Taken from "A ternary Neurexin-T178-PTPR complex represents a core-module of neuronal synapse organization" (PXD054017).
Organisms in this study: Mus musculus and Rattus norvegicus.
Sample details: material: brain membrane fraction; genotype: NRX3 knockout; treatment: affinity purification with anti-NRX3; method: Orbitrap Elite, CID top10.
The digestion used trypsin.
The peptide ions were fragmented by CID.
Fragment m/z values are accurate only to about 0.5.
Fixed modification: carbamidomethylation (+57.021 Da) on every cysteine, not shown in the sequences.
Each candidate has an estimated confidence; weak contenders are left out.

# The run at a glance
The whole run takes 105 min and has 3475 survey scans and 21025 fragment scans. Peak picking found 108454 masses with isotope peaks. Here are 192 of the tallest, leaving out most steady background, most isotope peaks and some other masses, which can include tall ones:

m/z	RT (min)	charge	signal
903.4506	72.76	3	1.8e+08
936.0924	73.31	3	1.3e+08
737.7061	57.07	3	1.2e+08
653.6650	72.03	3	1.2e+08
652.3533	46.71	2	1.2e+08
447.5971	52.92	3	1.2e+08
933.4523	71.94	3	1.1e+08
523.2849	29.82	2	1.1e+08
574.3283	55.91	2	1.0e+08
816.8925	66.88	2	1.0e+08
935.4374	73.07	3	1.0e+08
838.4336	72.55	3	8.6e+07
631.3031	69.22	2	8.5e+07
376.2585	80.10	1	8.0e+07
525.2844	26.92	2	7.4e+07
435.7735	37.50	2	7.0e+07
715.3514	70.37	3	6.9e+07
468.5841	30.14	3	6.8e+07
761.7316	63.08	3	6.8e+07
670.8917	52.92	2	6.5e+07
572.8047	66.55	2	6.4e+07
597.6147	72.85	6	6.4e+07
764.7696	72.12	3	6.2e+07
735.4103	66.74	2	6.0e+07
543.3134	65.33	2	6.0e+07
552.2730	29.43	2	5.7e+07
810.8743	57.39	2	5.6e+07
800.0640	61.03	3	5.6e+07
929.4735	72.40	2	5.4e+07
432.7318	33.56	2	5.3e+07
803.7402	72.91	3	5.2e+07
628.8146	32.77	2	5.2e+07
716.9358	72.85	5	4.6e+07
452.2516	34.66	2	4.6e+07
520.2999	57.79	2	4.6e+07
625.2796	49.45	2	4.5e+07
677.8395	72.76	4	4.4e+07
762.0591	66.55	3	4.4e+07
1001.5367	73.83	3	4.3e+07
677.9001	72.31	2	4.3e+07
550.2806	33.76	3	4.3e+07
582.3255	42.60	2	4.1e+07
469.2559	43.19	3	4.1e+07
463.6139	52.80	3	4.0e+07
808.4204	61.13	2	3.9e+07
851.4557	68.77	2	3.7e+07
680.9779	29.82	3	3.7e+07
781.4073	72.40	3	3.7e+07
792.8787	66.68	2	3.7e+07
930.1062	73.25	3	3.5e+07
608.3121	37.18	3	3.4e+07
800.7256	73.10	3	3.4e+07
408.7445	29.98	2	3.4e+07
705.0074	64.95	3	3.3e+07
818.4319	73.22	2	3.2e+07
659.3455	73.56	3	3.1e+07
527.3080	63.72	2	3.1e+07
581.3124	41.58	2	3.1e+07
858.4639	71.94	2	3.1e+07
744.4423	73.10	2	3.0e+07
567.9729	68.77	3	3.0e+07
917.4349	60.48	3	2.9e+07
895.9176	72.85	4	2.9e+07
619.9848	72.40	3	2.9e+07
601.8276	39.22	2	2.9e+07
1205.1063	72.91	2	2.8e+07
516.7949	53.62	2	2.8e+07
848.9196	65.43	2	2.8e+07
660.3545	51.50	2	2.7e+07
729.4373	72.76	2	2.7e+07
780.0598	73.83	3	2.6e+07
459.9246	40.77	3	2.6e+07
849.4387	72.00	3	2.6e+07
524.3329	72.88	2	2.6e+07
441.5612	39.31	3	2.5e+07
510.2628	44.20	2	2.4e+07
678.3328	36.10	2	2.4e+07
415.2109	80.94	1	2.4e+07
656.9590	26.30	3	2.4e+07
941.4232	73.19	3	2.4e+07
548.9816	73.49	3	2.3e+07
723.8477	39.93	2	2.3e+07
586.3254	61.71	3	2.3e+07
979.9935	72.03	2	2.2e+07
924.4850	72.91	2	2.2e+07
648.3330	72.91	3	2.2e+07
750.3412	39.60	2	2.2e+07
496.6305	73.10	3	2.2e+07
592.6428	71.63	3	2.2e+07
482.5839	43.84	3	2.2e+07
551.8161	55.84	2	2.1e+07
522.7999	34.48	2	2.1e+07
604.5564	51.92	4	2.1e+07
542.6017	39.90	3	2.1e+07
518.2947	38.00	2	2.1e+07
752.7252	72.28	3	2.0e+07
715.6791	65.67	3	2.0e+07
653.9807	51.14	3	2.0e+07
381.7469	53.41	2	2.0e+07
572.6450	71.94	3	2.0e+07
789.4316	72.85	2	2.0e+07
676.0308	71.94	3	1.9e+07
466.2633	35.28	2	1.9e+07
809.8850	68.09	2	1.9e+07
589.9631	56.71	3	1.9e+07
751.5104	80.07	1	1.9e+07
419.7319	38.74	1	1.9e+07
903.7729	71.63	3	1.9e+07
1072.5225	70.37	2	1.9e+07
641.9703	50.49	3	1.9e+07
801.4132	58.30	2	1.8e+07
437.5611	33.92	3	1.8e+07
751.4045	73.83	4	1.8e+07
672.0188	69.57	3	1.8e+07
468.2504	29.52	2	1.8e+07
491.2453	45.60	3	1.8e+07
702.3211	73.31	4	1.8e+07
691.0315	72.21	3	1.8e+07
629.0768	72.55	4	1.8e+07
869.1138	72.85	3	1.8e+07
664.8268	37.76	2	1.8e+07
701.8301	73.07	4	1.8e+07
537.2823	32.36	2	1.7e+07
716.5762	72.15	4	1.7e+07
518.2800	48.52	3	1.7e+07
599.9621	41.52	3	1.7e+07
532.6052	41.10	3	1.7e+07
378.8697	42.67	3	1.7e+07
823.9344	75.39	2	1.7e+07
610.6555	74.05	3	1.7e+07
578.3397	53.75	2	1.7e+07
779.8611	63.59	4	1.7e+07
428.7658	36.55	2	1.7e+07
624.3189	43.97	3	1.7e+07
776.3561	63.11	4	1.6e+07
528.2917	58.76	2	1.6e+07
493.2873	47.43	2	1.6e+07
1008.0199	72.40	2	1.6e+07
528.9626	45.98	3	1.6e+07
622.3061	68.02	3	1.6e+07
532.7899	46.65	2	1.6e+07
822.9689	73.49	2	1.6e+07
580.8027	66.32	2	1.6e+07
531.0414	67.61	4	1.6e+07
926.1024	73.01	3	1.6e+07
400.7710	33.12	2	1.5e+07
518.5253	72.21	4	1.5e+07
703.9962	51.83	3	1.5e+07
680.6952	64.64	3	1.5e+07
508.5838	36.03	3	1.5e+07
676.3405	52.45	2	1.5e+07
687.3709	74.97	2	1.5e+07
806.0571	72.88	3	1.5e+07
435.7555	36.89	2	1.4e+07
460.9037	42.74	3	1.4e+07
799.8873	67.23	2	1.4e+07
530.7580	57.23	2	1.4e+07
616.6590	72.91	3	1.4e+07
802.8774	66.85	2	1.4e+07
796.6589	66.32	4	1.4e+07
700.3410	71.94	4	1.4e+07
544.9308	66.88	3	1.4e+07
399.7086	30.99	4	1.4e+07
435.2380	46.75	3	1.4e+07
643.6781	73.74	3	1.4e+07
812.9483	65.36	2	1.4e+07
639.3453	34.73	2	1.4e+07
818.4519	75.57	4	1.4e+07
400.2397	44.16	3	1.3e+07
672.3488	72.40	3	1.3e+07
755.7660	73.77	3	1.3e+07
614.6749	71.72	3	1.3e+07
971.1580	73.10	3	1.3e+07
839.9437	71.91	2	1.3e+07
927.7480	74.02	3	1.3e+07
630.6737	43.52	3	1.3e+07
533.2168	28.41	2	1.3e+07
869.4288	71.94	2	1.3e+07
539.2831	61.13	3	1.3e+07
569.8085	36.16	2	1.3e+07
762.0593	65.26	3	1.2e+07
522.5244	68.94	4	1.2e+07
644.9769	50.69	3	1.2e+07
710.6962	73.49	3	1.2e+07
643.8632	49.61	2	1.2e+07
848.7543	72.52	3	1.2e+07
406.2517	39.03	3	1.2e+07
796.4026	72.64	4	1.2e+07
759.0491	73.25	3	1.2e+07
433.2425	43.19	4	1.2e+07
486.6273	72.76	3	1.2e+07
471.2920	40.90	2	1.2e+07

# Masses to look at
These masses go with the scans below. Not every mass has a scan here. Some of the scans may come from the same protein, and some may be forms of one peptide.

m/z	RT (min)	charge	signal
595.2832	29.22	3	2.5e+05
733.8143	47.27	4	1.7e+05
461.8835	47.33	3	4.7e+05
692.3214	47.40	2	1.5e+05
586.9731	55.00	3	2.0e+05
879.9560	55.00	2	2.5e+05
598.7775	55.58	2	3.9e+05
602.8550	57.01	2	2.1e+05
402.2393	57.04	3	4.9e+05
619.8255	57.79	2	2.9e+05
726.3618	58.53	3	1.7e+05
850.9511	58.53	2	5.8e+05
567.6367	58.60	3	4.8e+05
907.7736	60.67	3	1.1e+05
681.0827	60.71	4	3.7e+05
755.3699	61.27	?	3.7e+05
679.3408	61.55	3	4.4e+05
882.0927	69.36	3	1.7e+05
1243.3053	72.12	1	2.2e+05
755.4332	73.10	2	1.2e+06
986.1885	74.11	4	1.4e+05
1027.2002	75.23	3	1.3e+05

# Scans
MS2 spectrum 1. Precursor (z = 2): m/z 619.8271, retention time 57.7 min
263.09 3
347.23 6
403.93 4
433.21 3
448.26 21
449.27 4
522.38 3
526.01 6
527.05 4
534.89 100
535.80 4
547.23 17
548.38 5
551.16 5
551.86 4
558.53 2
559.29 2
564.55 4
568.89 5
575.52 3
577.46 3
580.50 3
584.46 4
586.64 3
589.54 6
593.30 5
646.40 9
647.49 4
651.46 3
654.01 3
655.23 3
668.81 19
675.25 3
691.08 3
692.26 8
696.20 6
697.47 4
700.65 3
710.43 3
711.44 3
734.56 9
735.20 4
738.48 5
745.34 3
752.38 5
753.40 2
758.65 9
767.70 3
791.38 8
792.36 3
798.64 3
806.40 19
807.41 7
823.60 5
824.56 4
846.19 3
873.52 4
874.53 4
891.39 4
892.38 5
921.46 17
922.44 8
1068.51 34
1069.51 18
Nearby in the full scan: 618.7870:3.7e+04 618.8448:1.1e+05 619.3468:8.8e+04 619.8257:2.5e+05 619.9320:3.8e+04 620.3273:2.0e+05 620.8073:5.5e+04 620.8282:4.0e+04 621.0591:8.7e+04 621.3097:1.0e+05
Suggested sequence: AVFDCVVTSLK
P(correct): 99%
Could also be: none found
Fragment matches:
* 347.23 = y_3 +SLK
* 448.26 = y_4 +T
* 547.23 = y_5 +V
* 646.40 = y_6 +V
* 806.40 = y_7 +C
* 921.46 = y_8 +D
* 1068.51 = y_9 +F
* 534.89 = y_9^2
* 433.21 = b_4
* 593.30 = b_5 +C
* 692.26 = b_6 +V
* 791.38 = b_7 +V
* 892.38 = b_8 +T
* 449.27 = y_4 M+1
* 548.38 = y_5 M+1
* 647.49 = y_6 M+1
* 792.36 = b_7 M+1
* 807.41 = y_7 M+1
* 922.44 = y_8 M+1
* 1069.51 = y_9 M+1

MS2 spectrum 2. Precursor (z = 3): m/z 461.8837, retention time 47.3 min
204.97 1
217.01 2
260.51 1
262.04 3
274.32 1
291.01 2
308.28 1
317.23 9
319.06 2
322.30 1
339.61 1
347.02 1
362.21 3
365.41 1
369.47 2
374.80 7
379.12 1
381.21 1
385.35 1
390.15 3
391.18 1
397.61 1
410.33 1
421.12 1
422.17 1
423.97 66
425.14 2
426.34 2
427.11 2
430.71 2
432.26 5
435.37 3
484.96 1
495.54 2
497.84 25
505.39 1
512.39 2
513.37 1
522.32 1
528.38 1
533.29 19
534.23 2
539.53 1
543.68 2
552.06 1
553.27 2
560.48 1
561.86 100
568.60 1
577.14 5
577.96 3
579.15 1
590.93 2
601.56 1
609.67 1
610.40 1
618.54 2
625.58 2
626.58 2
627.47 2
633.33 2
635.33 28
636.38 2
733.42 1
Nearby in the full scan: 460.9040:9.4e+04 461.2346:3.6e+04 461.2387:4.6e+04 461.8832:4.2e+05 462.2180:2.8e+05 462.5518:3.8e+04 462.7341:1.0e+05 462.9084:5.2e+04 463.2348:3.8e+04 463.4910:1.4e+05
Suggested sequence: GGFGAMDDPFKNK
P(correct): 99%
Could also be: none found
Fragment matches:
* 633.33 = y_5
* 317.23 = y_5^2
* 432.26 = y_7^2 +DD
* 497.84 = y_8^2 +M
* 533.29 = y_9^2 +A
* 561.86 = y_10^2 +G
* 635.33 = y_11^2 +F
* 423.97 = y_11^3
* 262.04 = b_3 +GGF
* 390.15 = b_5 +GA
* 362.21 = a_5
* 391.18 = b_5 M+1

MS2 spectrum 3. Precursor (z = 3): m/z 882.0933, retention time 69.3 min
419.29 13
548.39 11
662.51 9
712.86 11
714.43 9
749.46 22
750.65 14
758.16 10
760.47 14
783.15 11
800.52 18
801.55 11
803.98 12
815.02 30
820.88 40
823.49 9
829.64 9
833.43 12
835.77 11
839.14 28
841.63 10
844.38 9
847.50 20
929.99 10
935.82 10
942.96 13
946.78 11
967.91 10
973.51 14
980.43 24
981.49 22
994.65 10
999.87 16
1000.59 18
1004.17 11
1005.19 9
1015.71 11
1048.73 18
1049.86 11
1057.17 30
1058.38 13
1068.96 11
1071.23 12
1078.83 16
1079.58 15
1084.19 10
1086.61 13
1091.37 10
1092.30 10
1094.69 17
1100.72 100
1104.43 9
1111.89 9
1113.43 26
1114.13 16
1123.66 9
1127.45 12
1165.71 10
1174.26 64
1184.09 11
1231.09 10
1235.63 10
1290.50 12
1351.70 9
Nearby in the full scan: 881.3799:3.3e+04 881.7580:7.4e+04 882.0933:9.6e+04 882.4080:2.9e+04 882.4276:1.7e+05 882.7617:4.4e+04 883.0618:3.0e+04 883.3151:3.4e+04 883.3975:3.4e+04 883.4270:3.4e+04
Suggested sequence: ALLFSNNSQELHPDPFQAEDPFK
P(correct): 99%
Could also be: none found
Fragment matches:
* 1290.50 = y_11
* 714.43 = y_12^2 +H
* 835.77 = y_14^2 +EL
* 942.96 = y_16^2 +SQ
* 999.87 = y_17^2 +N
* 1057.17 = y_18^2 +N
* 1100.72 = y_19^2 +S
* 1174.26 = y_20^2 +F
* 820.88 = y_21^3 +L
* 760.47 = b_7
* 847.50 = b_8 +S
* 1104.43 = b_10 +QE
* 815.02 = y_21-18^3
* 1086.61 = b_10-18

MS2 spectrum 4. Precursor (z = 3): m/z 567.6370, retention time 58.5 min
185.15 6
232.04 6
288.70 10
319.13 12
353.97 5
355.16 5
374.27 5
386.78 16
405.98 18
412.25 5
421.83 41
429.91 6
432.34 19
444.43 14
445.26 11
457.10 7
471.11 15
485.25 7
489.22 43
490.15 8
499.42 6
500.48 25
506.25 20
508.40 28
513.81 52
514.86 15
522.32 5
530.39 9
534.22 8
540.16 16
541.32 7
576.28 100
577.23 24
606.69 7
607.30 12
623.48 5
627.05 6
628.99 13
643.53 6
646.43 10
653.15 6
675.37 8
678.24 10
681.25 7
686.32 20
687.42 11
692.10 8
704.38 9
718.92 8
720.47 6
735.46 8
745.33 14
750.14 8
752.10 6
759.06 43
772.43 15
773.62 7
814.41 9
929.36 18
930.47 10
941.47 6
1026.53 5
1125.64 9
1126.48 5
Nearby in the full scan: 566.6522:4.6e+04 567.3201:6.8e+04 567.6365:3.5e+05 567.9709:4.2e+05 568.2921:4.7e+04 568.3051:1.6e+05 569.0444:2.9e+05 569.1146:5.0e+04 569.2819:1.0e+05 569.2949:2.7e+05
Suggested sequence: ALPYLQQDPVSGLSGR
P(correct): 99%
Could also be: none found
Fragment matches:
* 232.04 = y_2 +GR
* 319.13 = y_3 +S
* 432.34 = y_4 +L
* 489.22 = y_5 +G
* 576.28 = y_6 +S
* 288.70 = y_6^2
* 675.37 = y_7 +V
* 772.43 = y_8 +P
* 386.78 = y_8^2
* 444.43 = y_9^2 +D
* 508.40 = y_10^2 +Q
* 628.99 = y_12^2 +LQ
* 759.06 = y_14^2 +PY
* 185.15 = b_2 +AL
* 686.32 = b_6
* 814.41 = b_7 +Q
* 929.36 = b_8 +D
* 1026.53 = b_9 +P
* 513.81 = b_9^2
* 1125.64 = b_10 +V
* 607.30 = b_11^2 +S
* 735.46 = b_14^2 +GLS
* 499.42 = y_10-18^2
* 490.15 = y_5 M+1
* 577.23 = y_6 M+1
* 687.42 = b_6 M+1
* 773.62 = y_8 M+1
* 930.47 = b_8 M+1

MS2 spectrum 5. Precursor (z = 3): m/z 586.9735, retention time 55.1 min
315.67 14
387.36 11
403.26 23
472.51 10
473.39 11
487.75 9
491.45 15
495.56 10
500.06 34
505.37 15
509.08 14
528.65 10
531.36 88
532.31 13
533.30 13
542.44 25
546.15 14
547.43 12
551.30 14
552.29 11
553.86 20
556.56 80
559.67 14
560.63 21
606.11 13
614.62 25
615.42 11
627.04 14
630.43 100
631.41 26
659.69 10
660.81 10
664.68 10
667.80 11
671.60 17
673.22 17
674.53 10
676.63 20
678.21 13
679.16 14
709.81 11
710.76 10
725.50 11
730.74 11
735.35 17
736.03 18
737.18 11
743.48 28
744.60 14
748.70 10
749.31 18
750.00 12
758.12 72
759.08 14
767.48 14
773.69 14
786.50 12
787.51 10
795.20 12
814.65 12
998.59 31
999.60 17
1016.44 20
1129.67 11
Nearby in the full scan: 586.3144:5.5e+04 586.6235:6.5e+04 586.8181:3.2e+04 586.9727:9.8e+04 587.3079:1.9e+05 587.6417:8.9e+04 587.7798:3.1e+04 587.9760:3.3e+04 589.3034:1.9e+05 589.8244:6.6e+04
Suggested sequence: ILCQVEDGTIVQLDR
P(correct): 99%
Could also be: none found
Fragment matches:
* 403.26 = y_3 +LDR
* 531.36 = y_4 +Q
* 630.43 = y_5 +V
* 743.48 = y_6 +I
* 1016.44 = b_9
* 1129.67 = b_10 +I
* 679.16 = b_12^2 +VQ
* 735.35 = b_13^2 +L
* 758.12 = y_13-18^2
* 556.56 = b_10-18^2
* 500.06 = b_9-18^2 or y_9-18^2
* 509.08 = y_9^2 or b_9^2
* 725.50 = y_6-18 or b_6-18
* 998.59 = b_9-18 or y_9-18
* 532.31 = y_4 M+1
* 631.41 = y_5 M+1
* 744.60 = y_6 M+1

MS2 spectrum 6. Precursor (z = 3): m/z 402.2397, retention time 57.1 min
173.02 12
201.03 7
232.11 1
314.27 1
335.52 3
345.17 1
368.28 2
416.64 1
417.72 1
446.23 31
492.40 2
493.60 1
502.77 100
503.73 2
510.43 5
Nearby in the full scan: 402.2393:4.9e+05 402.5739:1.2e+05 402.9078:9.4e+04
Suggested sequence: SLIGVDKFLGR
P(correct): 99%
Could also be: none found
Fragment matches:
* 446.23 = y_8^2
* 502.77 = y_9^2 +I
* 335.52 = y_9^3
* 201.03 = b_2 +SL
* 173.02 = a_2 or y_3^2

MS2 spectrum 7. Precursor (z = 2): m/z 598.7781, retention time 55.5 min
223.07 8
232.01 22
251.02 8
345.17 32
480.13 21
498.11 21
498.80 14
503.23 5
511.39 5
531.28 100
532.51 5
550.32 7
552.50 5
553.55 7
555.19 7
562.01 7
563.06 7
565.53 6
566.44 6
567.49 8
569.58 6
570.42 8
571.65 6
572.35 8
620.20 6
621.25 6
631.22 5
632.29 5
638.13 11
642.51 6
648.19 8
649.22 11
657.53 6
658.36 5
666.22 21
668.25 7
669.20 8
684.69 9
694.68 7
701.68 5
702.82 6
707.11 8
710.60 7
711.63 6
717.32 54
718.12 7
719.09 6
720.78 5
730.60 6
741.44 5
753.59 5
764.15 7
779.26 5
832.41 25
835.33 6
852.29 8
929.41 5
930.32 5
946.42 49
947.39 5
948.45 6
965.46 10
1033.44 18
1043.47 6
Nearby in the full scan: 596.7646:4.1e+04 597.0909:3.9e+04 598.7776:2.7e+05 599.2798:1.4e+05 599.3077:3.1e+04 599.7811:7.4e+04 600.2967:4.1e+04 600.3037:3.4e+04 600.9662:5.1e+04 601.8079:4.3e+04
Suggested sequence: YSNDWWIGR
P(correct): 99%
Could also be: none found
Fragment matches:
* 232.01 = y_2 +GR
* 345.17 = y_3 +I
* 531.28 = y_4 +W
* 717.32 = y_5 +W
* 832.41 = y_6 +D
* 946.42 = y_7 +N
* 1033.44 = y_8 +S
* 251.02 = b_2 +YS
* 480.13 = b_4 +ND
* 666.22 = b_5 +W
* 852.29 = b_6 +W
* 965.46 = b_7 +I
* 929.41 = y_7-17
* 648.19 = b_5-18
* 649.22 = b_5-17
* 835.33 = b_6-17
* 948.45 = b_7-17
* 223.07 = a_2
* 718.12 = y_5 M+1

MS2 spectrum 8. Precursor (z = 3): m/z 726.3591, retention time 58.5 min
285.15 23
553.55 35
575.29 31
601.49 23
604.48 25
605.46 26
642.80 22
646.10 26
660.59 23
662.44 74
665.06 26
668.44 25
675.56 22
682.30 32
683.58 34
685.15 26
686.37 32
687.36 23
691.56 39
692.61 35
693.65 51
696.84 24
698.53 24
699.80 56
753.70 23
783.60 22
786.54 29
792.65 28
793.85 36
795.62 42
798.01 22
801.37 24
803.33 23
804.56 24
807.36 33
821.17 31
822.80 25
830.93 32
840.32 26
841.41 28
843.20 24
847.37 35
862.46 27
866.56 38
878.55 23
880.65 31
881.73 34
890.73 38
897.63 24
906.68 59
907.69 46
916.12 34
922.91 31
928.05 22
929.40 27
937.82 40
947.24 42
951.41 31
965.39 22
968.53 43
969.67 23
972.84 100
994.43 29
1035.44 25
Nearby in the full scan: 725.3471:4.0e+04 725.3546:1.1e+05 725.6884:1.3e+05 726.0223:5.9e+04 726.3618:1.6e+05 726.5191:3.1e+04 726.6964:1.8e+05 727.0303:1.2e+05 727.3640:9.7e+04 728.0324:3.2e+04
Suggested sequence: NGLLSNQLQSSEDEPAFISK
P(correct): 90%
Could also be: none found
Fragment matches:
* 662.44 = y_6
* 906.68 = y_8 +DE
* 1035.44 = y_9 +E
* 605.46 = y_11^2 +SS
* 847.37 = y_15^2
* 890.73 = y_16^2 +S
* 947.24 = y_17^2 +L
* 285.15 = b_3 +NGL
* 840.32 = b_8
* 968.53 = b_9 +Q
* 807.36 = b_15^2
* 916.12 = b_17^2 +AF
* 972.84 = b_18^2 +I
* 798.01 = b_15-18^2
* 969.67 = b_9 M+1

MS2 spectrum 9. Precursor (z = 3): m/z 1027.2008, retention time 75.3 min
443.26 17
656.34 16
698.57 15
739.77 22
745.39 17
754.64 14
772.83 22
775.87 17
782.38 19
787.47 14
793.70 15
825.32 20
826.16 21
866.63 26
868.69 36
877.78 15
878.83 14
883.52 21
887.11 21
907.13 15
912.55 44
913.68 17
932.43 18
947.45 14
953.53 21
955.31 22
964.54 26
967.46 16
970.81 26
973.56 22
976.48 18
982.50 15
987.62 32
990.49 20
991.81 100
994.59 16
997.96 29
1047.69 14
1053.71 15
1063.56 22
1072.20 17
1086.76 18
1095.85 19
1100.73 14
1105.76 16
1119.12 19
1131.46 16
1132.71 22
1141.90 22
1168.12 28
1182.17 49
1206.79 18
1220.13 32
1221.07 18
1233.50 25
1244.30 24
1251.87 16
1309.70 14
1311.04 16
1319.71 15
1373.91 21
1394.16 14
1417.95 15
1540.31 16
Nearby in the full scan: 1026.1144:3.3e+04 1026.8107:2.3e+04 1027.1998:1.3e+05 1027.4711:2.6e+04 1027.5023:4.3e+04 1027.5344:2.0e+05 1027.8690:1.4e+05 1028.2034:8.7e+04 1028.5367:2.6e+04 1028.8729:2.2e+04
Suggested sequence: not identified

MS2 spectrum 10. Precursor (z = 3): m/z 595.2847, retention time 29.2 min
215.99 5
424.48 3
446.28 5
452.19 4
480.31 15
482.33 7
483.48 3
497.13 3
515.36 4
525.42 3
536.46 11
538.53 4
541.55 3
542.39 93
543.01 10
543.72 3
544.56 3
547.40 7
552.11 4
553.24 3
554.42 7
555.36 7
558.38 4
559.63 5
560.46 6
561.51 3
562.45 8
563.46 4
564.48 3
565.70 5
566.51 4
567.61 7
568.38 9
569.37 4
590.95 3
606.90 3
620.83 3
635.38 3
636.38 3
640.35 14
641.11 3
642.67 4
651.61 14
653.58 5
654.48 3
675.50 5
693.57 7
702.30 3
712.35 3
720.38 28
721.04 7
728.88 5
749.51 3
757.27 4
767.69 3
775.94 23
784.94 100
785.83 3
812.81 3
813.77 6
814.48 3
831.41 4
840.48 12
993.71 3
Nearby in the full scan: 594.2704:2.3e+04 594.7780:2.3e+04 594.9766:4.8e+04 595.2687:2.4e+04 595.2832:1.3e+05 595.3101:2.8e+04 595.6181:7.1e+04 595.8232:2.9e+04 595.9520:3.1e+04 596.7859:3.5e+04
Suggested sequence: SQECVSSDSELSTVKK
P(correct): 99%
Could also be: none found
Fragment matches:
* 562.45 = y_5
* 675.50 = y_6 +L
* 590.95 = y_11^2
* 640.35 = y_12^2 +V
* 720.38 = y_13^2 +C
* 784.94 = y_14^2 +E
* 775.94 = y_14-18^2

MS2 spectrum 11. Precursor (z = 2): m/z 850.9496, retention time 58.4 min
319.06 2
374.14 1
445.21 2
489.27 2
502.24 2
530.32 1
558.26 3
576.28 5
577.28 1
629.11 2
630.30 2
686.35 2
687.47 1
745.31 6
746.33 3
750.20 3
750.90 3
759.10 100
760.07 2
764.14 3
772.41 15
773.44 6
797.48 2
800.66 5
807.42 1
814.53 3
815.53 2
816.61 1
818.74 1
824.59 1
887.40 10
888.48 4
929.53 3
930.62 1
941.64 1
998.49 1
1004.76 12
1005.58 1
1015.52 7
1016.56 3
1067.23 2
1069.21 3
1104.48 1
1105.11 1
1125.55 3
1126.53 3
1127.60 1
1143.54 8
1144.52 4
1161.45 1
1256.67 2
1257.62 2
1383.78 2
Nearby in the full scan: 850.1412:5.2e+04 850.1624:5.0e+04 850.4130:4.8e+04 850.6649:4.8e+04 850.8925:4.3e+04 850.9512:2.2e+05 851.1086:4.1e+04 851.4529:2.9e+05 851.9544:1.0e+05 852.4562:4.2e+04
Same neutral mass as scan 4, in a different charge state and at about the same time. The peaks in common include scan 4's b_6, b_7, b_8, y_3, y_5, y_6, y_8 and y_14^2.
Suggested sequence: ALPYLQQDPVSGLSGR
P(correct): 99%
Could also be: none found
Fragment matches:
* 319.06 = y_3 +SGR
* 489.27 = y_5 +GL
* 576.28 = y_6 +S
* 772.41 = y_8 +PV
* 887.40 = y_9 +D
* 1015.52 = y_10 +Q
* 1143.54 = y_11 +Q
* 1256.67 = y_12 +L
* 759.10 = y_14^2 +PY
* 686.35 = b_6
* 814.53 = b_7 +Q
* 929.53 = b_8 +D
* 1126.53 = y_11-17
* 577.28 = y_6 M+1
* 773.44 = y_8 M+1
* 815.53 = b_7 M+1
* 888.48 = y_9 M+1
* 930.62 = b_8 M+1
* 1016.56 = y_10 M+1
* 1127.60 = y_11-17 M+1
* 1144.52 = y_11 M+1
* 1257.62 = y_12 M+1

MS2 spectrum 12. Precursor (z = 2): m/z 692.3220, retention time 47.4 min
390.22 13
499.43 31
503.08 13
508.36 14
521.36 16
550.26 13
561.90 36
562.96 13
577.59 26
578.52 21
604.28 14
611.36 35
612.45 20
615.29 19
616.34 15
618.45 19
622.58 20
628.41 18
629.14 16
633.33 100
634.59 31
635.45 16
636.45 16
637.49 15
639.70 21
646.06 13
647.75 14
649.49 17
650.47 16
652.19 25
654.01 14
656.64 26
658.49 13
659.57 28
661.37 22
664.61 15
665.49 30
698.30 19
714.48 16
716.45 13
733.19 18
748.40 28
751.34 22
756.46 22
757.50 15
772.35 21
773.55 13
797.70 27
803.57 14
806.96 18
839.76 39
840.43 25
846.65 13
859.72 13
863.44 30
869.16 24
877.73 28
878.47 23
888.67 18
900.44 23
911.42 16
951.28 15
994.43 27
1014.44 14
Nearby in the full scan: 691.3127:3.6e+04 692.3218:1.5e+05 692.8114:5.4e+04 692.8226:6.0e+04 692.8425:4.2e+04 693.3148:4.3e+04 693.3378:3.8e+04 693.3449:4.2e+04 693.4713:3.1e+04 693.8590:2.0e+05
Same neutral mass as scan 2, in a different charge state and at about the same time. Recurring here: that scan's b_5, y_5 and y_10^2.
Suggested sequence: GGFGAMDDPFKNK
P(correct): 99%
Could also be: none found
Fragment matches:
* 633.33 = y_5
* 748.40 = y_6 +D
* 863.44 = y_7 +D
* 994.43 = y_8 +M
* 561.90 = y_10^2 +GA
* 390.22 = b_5
* 751.34 = b_8 +MDD

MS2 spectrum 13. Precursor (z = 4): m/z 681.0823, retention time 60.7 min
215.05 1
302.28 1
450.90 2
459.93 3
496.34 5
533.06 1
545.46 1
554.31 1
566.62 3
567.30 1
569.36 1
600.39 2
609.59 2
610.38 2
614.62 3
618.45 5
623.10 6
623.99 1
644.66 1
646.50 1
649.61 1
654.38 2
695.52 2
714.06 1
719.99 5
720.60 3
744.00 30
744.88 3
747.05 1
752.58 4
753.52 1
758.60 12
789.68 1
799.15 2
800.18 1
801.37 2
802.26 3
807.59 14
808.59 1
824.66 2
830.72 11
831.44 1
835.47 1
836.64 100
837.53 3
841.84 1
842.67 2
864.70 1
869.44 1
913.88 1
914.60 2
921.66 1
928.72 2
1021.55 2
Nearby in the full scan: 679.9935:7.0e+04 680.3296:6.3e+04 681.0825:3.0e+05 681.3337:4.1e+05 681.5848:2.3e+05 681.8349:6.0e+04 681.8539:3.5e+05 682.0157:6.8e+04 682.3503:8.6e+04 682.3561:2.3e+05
Suggested sequence: TLSFDTSKLNQPGSIVDEGEHSFGR
P(correct): 99%
Could also be: none found
Fragment matches:
* 459.93 = y_8^2
* 566.62 = y_10^2 +VD
* 744.00 = y_14^2
* 496.34 = y_14^3
* 758.60 = y_21^3
* 836.64 = y_23^3 +SF
* 618.45 = b_11^2
* 807.59 = y_22^3 or y_15^2
* 830.72 = y_23-18^3 or b_23^3

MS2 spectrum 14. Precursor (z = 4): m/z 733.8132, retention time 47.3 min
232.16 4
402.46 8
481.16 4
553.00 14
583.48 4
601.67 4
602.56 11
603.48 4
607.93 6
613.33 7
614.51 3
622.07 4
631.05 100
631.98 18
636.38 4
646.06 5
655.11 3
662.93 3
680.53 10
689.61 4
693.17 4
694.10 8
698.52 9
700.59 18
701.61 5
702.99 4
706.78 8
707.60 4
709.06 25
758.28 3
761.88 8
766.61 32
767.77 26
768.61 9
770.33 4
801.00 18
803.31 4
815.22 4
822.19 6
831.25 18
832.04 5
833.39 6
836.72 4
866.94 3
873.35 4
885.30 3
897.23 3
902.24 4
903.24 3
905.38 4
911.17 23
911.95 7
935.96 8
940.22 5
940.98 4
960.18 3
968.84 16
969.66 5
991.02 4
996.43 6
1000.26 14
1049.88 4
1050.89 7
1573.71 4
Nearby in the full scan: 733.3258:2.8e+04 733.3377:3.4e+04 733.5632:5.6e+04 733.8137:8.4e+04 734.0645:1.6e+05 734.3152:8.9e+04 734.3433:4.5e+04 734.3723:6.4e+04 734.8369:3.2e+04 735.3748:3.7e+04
Suggested sequence: ISDSEVSDYDCEDGVGVVSDYRHDGR selected as M+1
P(correct): 99%
Could also be: none found
Fragment matches:
* 232.16 = y_2 +GR
* 803.31 = y_6
* 553.00 = y_9^2 +VSD
* 602.56 = y_10^2 +V
* 680.53 = y_12^2 +VG
* 709.06 = y_13^2 +G
* 766.61 = y_14^2 +D
* 831.25 = y_15^2 +E
* 968.84 = y_17^2 +DC
* 1049.88 = y_18^2 +Y
* 801.00 = y_21^3 +VSD
* 833.39 = b_8
* 996.43 = b_9 +Y
* 758.28 = b_13^2
* 613.33 = b_6-18
* 631.05 = y_11^2 or b_6
* 911.17 = y_16^2 or y_24^3
* 614.51 = b_6-18 M+1

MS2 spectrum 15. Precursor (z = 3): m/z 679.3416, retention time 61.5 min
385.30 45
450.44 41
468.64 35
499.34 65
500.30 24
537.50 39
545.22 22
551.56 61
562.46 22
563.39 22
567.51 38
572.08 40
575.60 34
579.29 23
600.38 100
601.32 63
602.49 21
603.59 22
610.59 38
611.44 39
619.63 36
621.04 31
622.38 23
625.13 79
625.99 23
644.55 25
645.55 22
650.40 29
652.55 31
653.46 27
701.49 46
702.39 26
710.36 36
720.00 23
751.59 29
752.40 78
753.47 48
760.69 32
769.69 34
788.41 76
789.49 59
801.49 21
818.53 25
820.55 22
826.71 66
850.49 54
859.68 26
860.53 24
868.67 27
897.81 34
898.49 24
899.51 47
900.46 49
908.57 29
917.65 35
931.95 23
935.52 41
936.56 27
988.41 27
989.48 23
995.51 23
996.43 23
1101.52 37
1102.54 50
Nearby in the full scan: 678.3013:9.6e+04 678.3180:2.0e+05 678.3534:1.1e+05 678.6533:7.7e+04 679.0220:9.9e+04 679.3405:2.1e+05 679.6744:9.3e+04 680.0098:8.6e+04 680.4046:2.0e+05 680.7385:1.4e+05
Suggested sequence: AMVPHSSMFIFSTTNPIR
P(correct): 99%
Could also be: none found
Fragment matches:
* 385.30 = y_3 +PIR
* 499.34 = y_4 +N
* 600.38 = y_5 +T
* 701.49 = y_6 +T
* 788.41 = y_7 +S
* 935.52 = y_8 +F
* 579.29 = y_15^3
* 917.65 = y_16^2 +V
* 710.36 = b_7
* 988.41 = b_9 +MF
* 1101.52 = b_10 +I
* 551.56 = b_10^2
* 625.13 = b_11^2 +F
* 769.69 = b_14^2 +STT
* 826.71 = b_15^2 +N
* 931.95 = b_17^2 +PI
* 908.57 = y_16-18^2
* 500.30 = y_4 M+1
* 702.39 = y_6 M+1
* 936.56 = y_8 M+1

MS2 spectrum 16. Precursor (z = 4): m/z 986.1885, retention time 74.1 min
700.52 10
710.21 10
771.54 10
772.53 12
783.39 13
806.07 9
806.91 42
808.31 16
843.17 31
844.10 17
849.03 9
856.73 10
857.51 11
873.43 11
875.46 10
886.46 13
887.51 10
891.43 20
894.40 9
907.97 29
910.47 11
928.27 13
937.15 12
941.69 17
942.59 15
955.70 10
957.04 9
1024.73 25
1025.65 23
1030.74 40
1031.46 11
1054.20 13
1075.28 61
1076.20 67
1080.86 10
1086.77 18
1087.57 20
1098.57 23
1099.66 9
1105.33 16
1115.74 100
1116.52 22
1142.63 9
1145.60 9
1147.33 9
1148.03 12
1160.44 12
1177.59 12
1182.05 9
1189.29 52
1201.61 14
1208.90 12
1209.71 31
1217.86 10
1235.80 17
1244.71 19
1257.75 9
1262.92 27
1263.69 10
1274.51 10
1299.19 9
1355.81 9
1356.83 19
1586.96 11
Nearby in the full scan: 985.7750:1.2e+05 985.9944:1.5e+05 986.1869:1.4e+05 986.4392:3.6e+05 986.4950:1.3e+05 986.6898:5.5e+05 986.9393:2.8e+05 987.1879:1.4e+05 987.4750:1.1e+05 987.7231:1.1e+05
Suggested sequence: HECISAYDEELAFFGLIPEIIGDCCYEEYKDR
P(correct): 90%
Could also be: none found
Fragment matches:
* 710.21 = y_5
* 1030.74 = y_16^2
* 1115.74 = y_18^2 +GL
* 1189.29 = y_19^2 +F
* 1105.33 = b_9
* 783.39 = b_13^2

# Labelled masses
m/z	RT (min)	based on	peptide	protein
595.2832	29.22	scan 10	SQECVSSDSELSTVKK	Unc13c
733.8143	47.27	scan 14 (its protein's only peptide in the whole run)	ISDSEVSDYDCEDGVGVVSDYRHDGR selected as M+1	Rims2 (rests on one peptide)
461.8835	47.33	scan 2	GGFGAMDDPFKNK	Eps15l1
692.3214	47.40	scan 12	GGFGAMDDPFKNK	Eps15l1
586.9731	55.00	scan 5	ILCQVEDGTIVQLDR	Dgki
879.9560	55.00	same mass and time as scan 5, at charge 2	ILCQVEDGTIVQLDR	Dgki
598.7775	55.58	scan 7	YSNDWWIGR	Cacnb3
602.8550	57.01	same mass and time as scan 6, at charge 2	SLIGVDKFLGR	Rab11fip5
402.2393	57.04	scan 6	SLIGVDKFLGR	Rab11fip5
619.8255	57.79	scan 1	AVFDCVVTSLK	Cacna1e
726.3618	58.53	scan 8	NGLLSNQLQSSEDEPAFISK	Kcnd2
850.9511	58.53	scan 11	ALPYLQQDPVSGLSGR	Cacna1e
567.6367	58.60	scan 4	ALPYLQQDPVSGLSGR	Cacna1e
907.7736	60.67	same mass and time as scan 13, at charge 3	TLSFDTSKLNQPGSIVDEGEHSFGR	Rab11fip2
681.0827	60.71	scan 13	TLSFDTSKLNQPGSIVDEGEHSFGR	Rab11fip2
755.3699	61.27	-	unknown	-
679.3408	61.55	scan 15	AMVPHSSMFIFSTTNPIR	Cacna1e
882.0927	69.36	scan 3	ALLFSNNSQELHPDPFQAEDPFK	Eps15l1
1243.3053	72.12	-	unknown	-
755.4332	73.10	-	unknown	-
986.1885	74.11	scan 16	HECISAYDEELAFFGLIPEIIGDCCYEEYKDR	Kcnd2
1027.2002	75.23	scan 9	unknown	-

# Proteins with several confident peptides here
- Scans 1, 4, 11 and 15: 3 peptides of Voltage-dependent R-type calcium channel subunit alpha-1E (Cacna1e, Q61290, Mus musculus). These scans cover residues 1129-1146, 1280-1290 and 1920-1935 of its 2272 residues.
- Scans 2, 3 and 12: 2 peptides of Epidermal growth factor receptor substrate 15-like 1 (Eps15l1, Q60902, Mus musculus). These scans cover residues 590-625 of its 907 residues.
- Scans 8 and 16: 2 peptides of A-type voltage-gated potassium channel KCND2 (Kcnd2, Q9Z0V2, Mus musculus). These scans cover residues 109-140 and 450-469 of its 630 residues.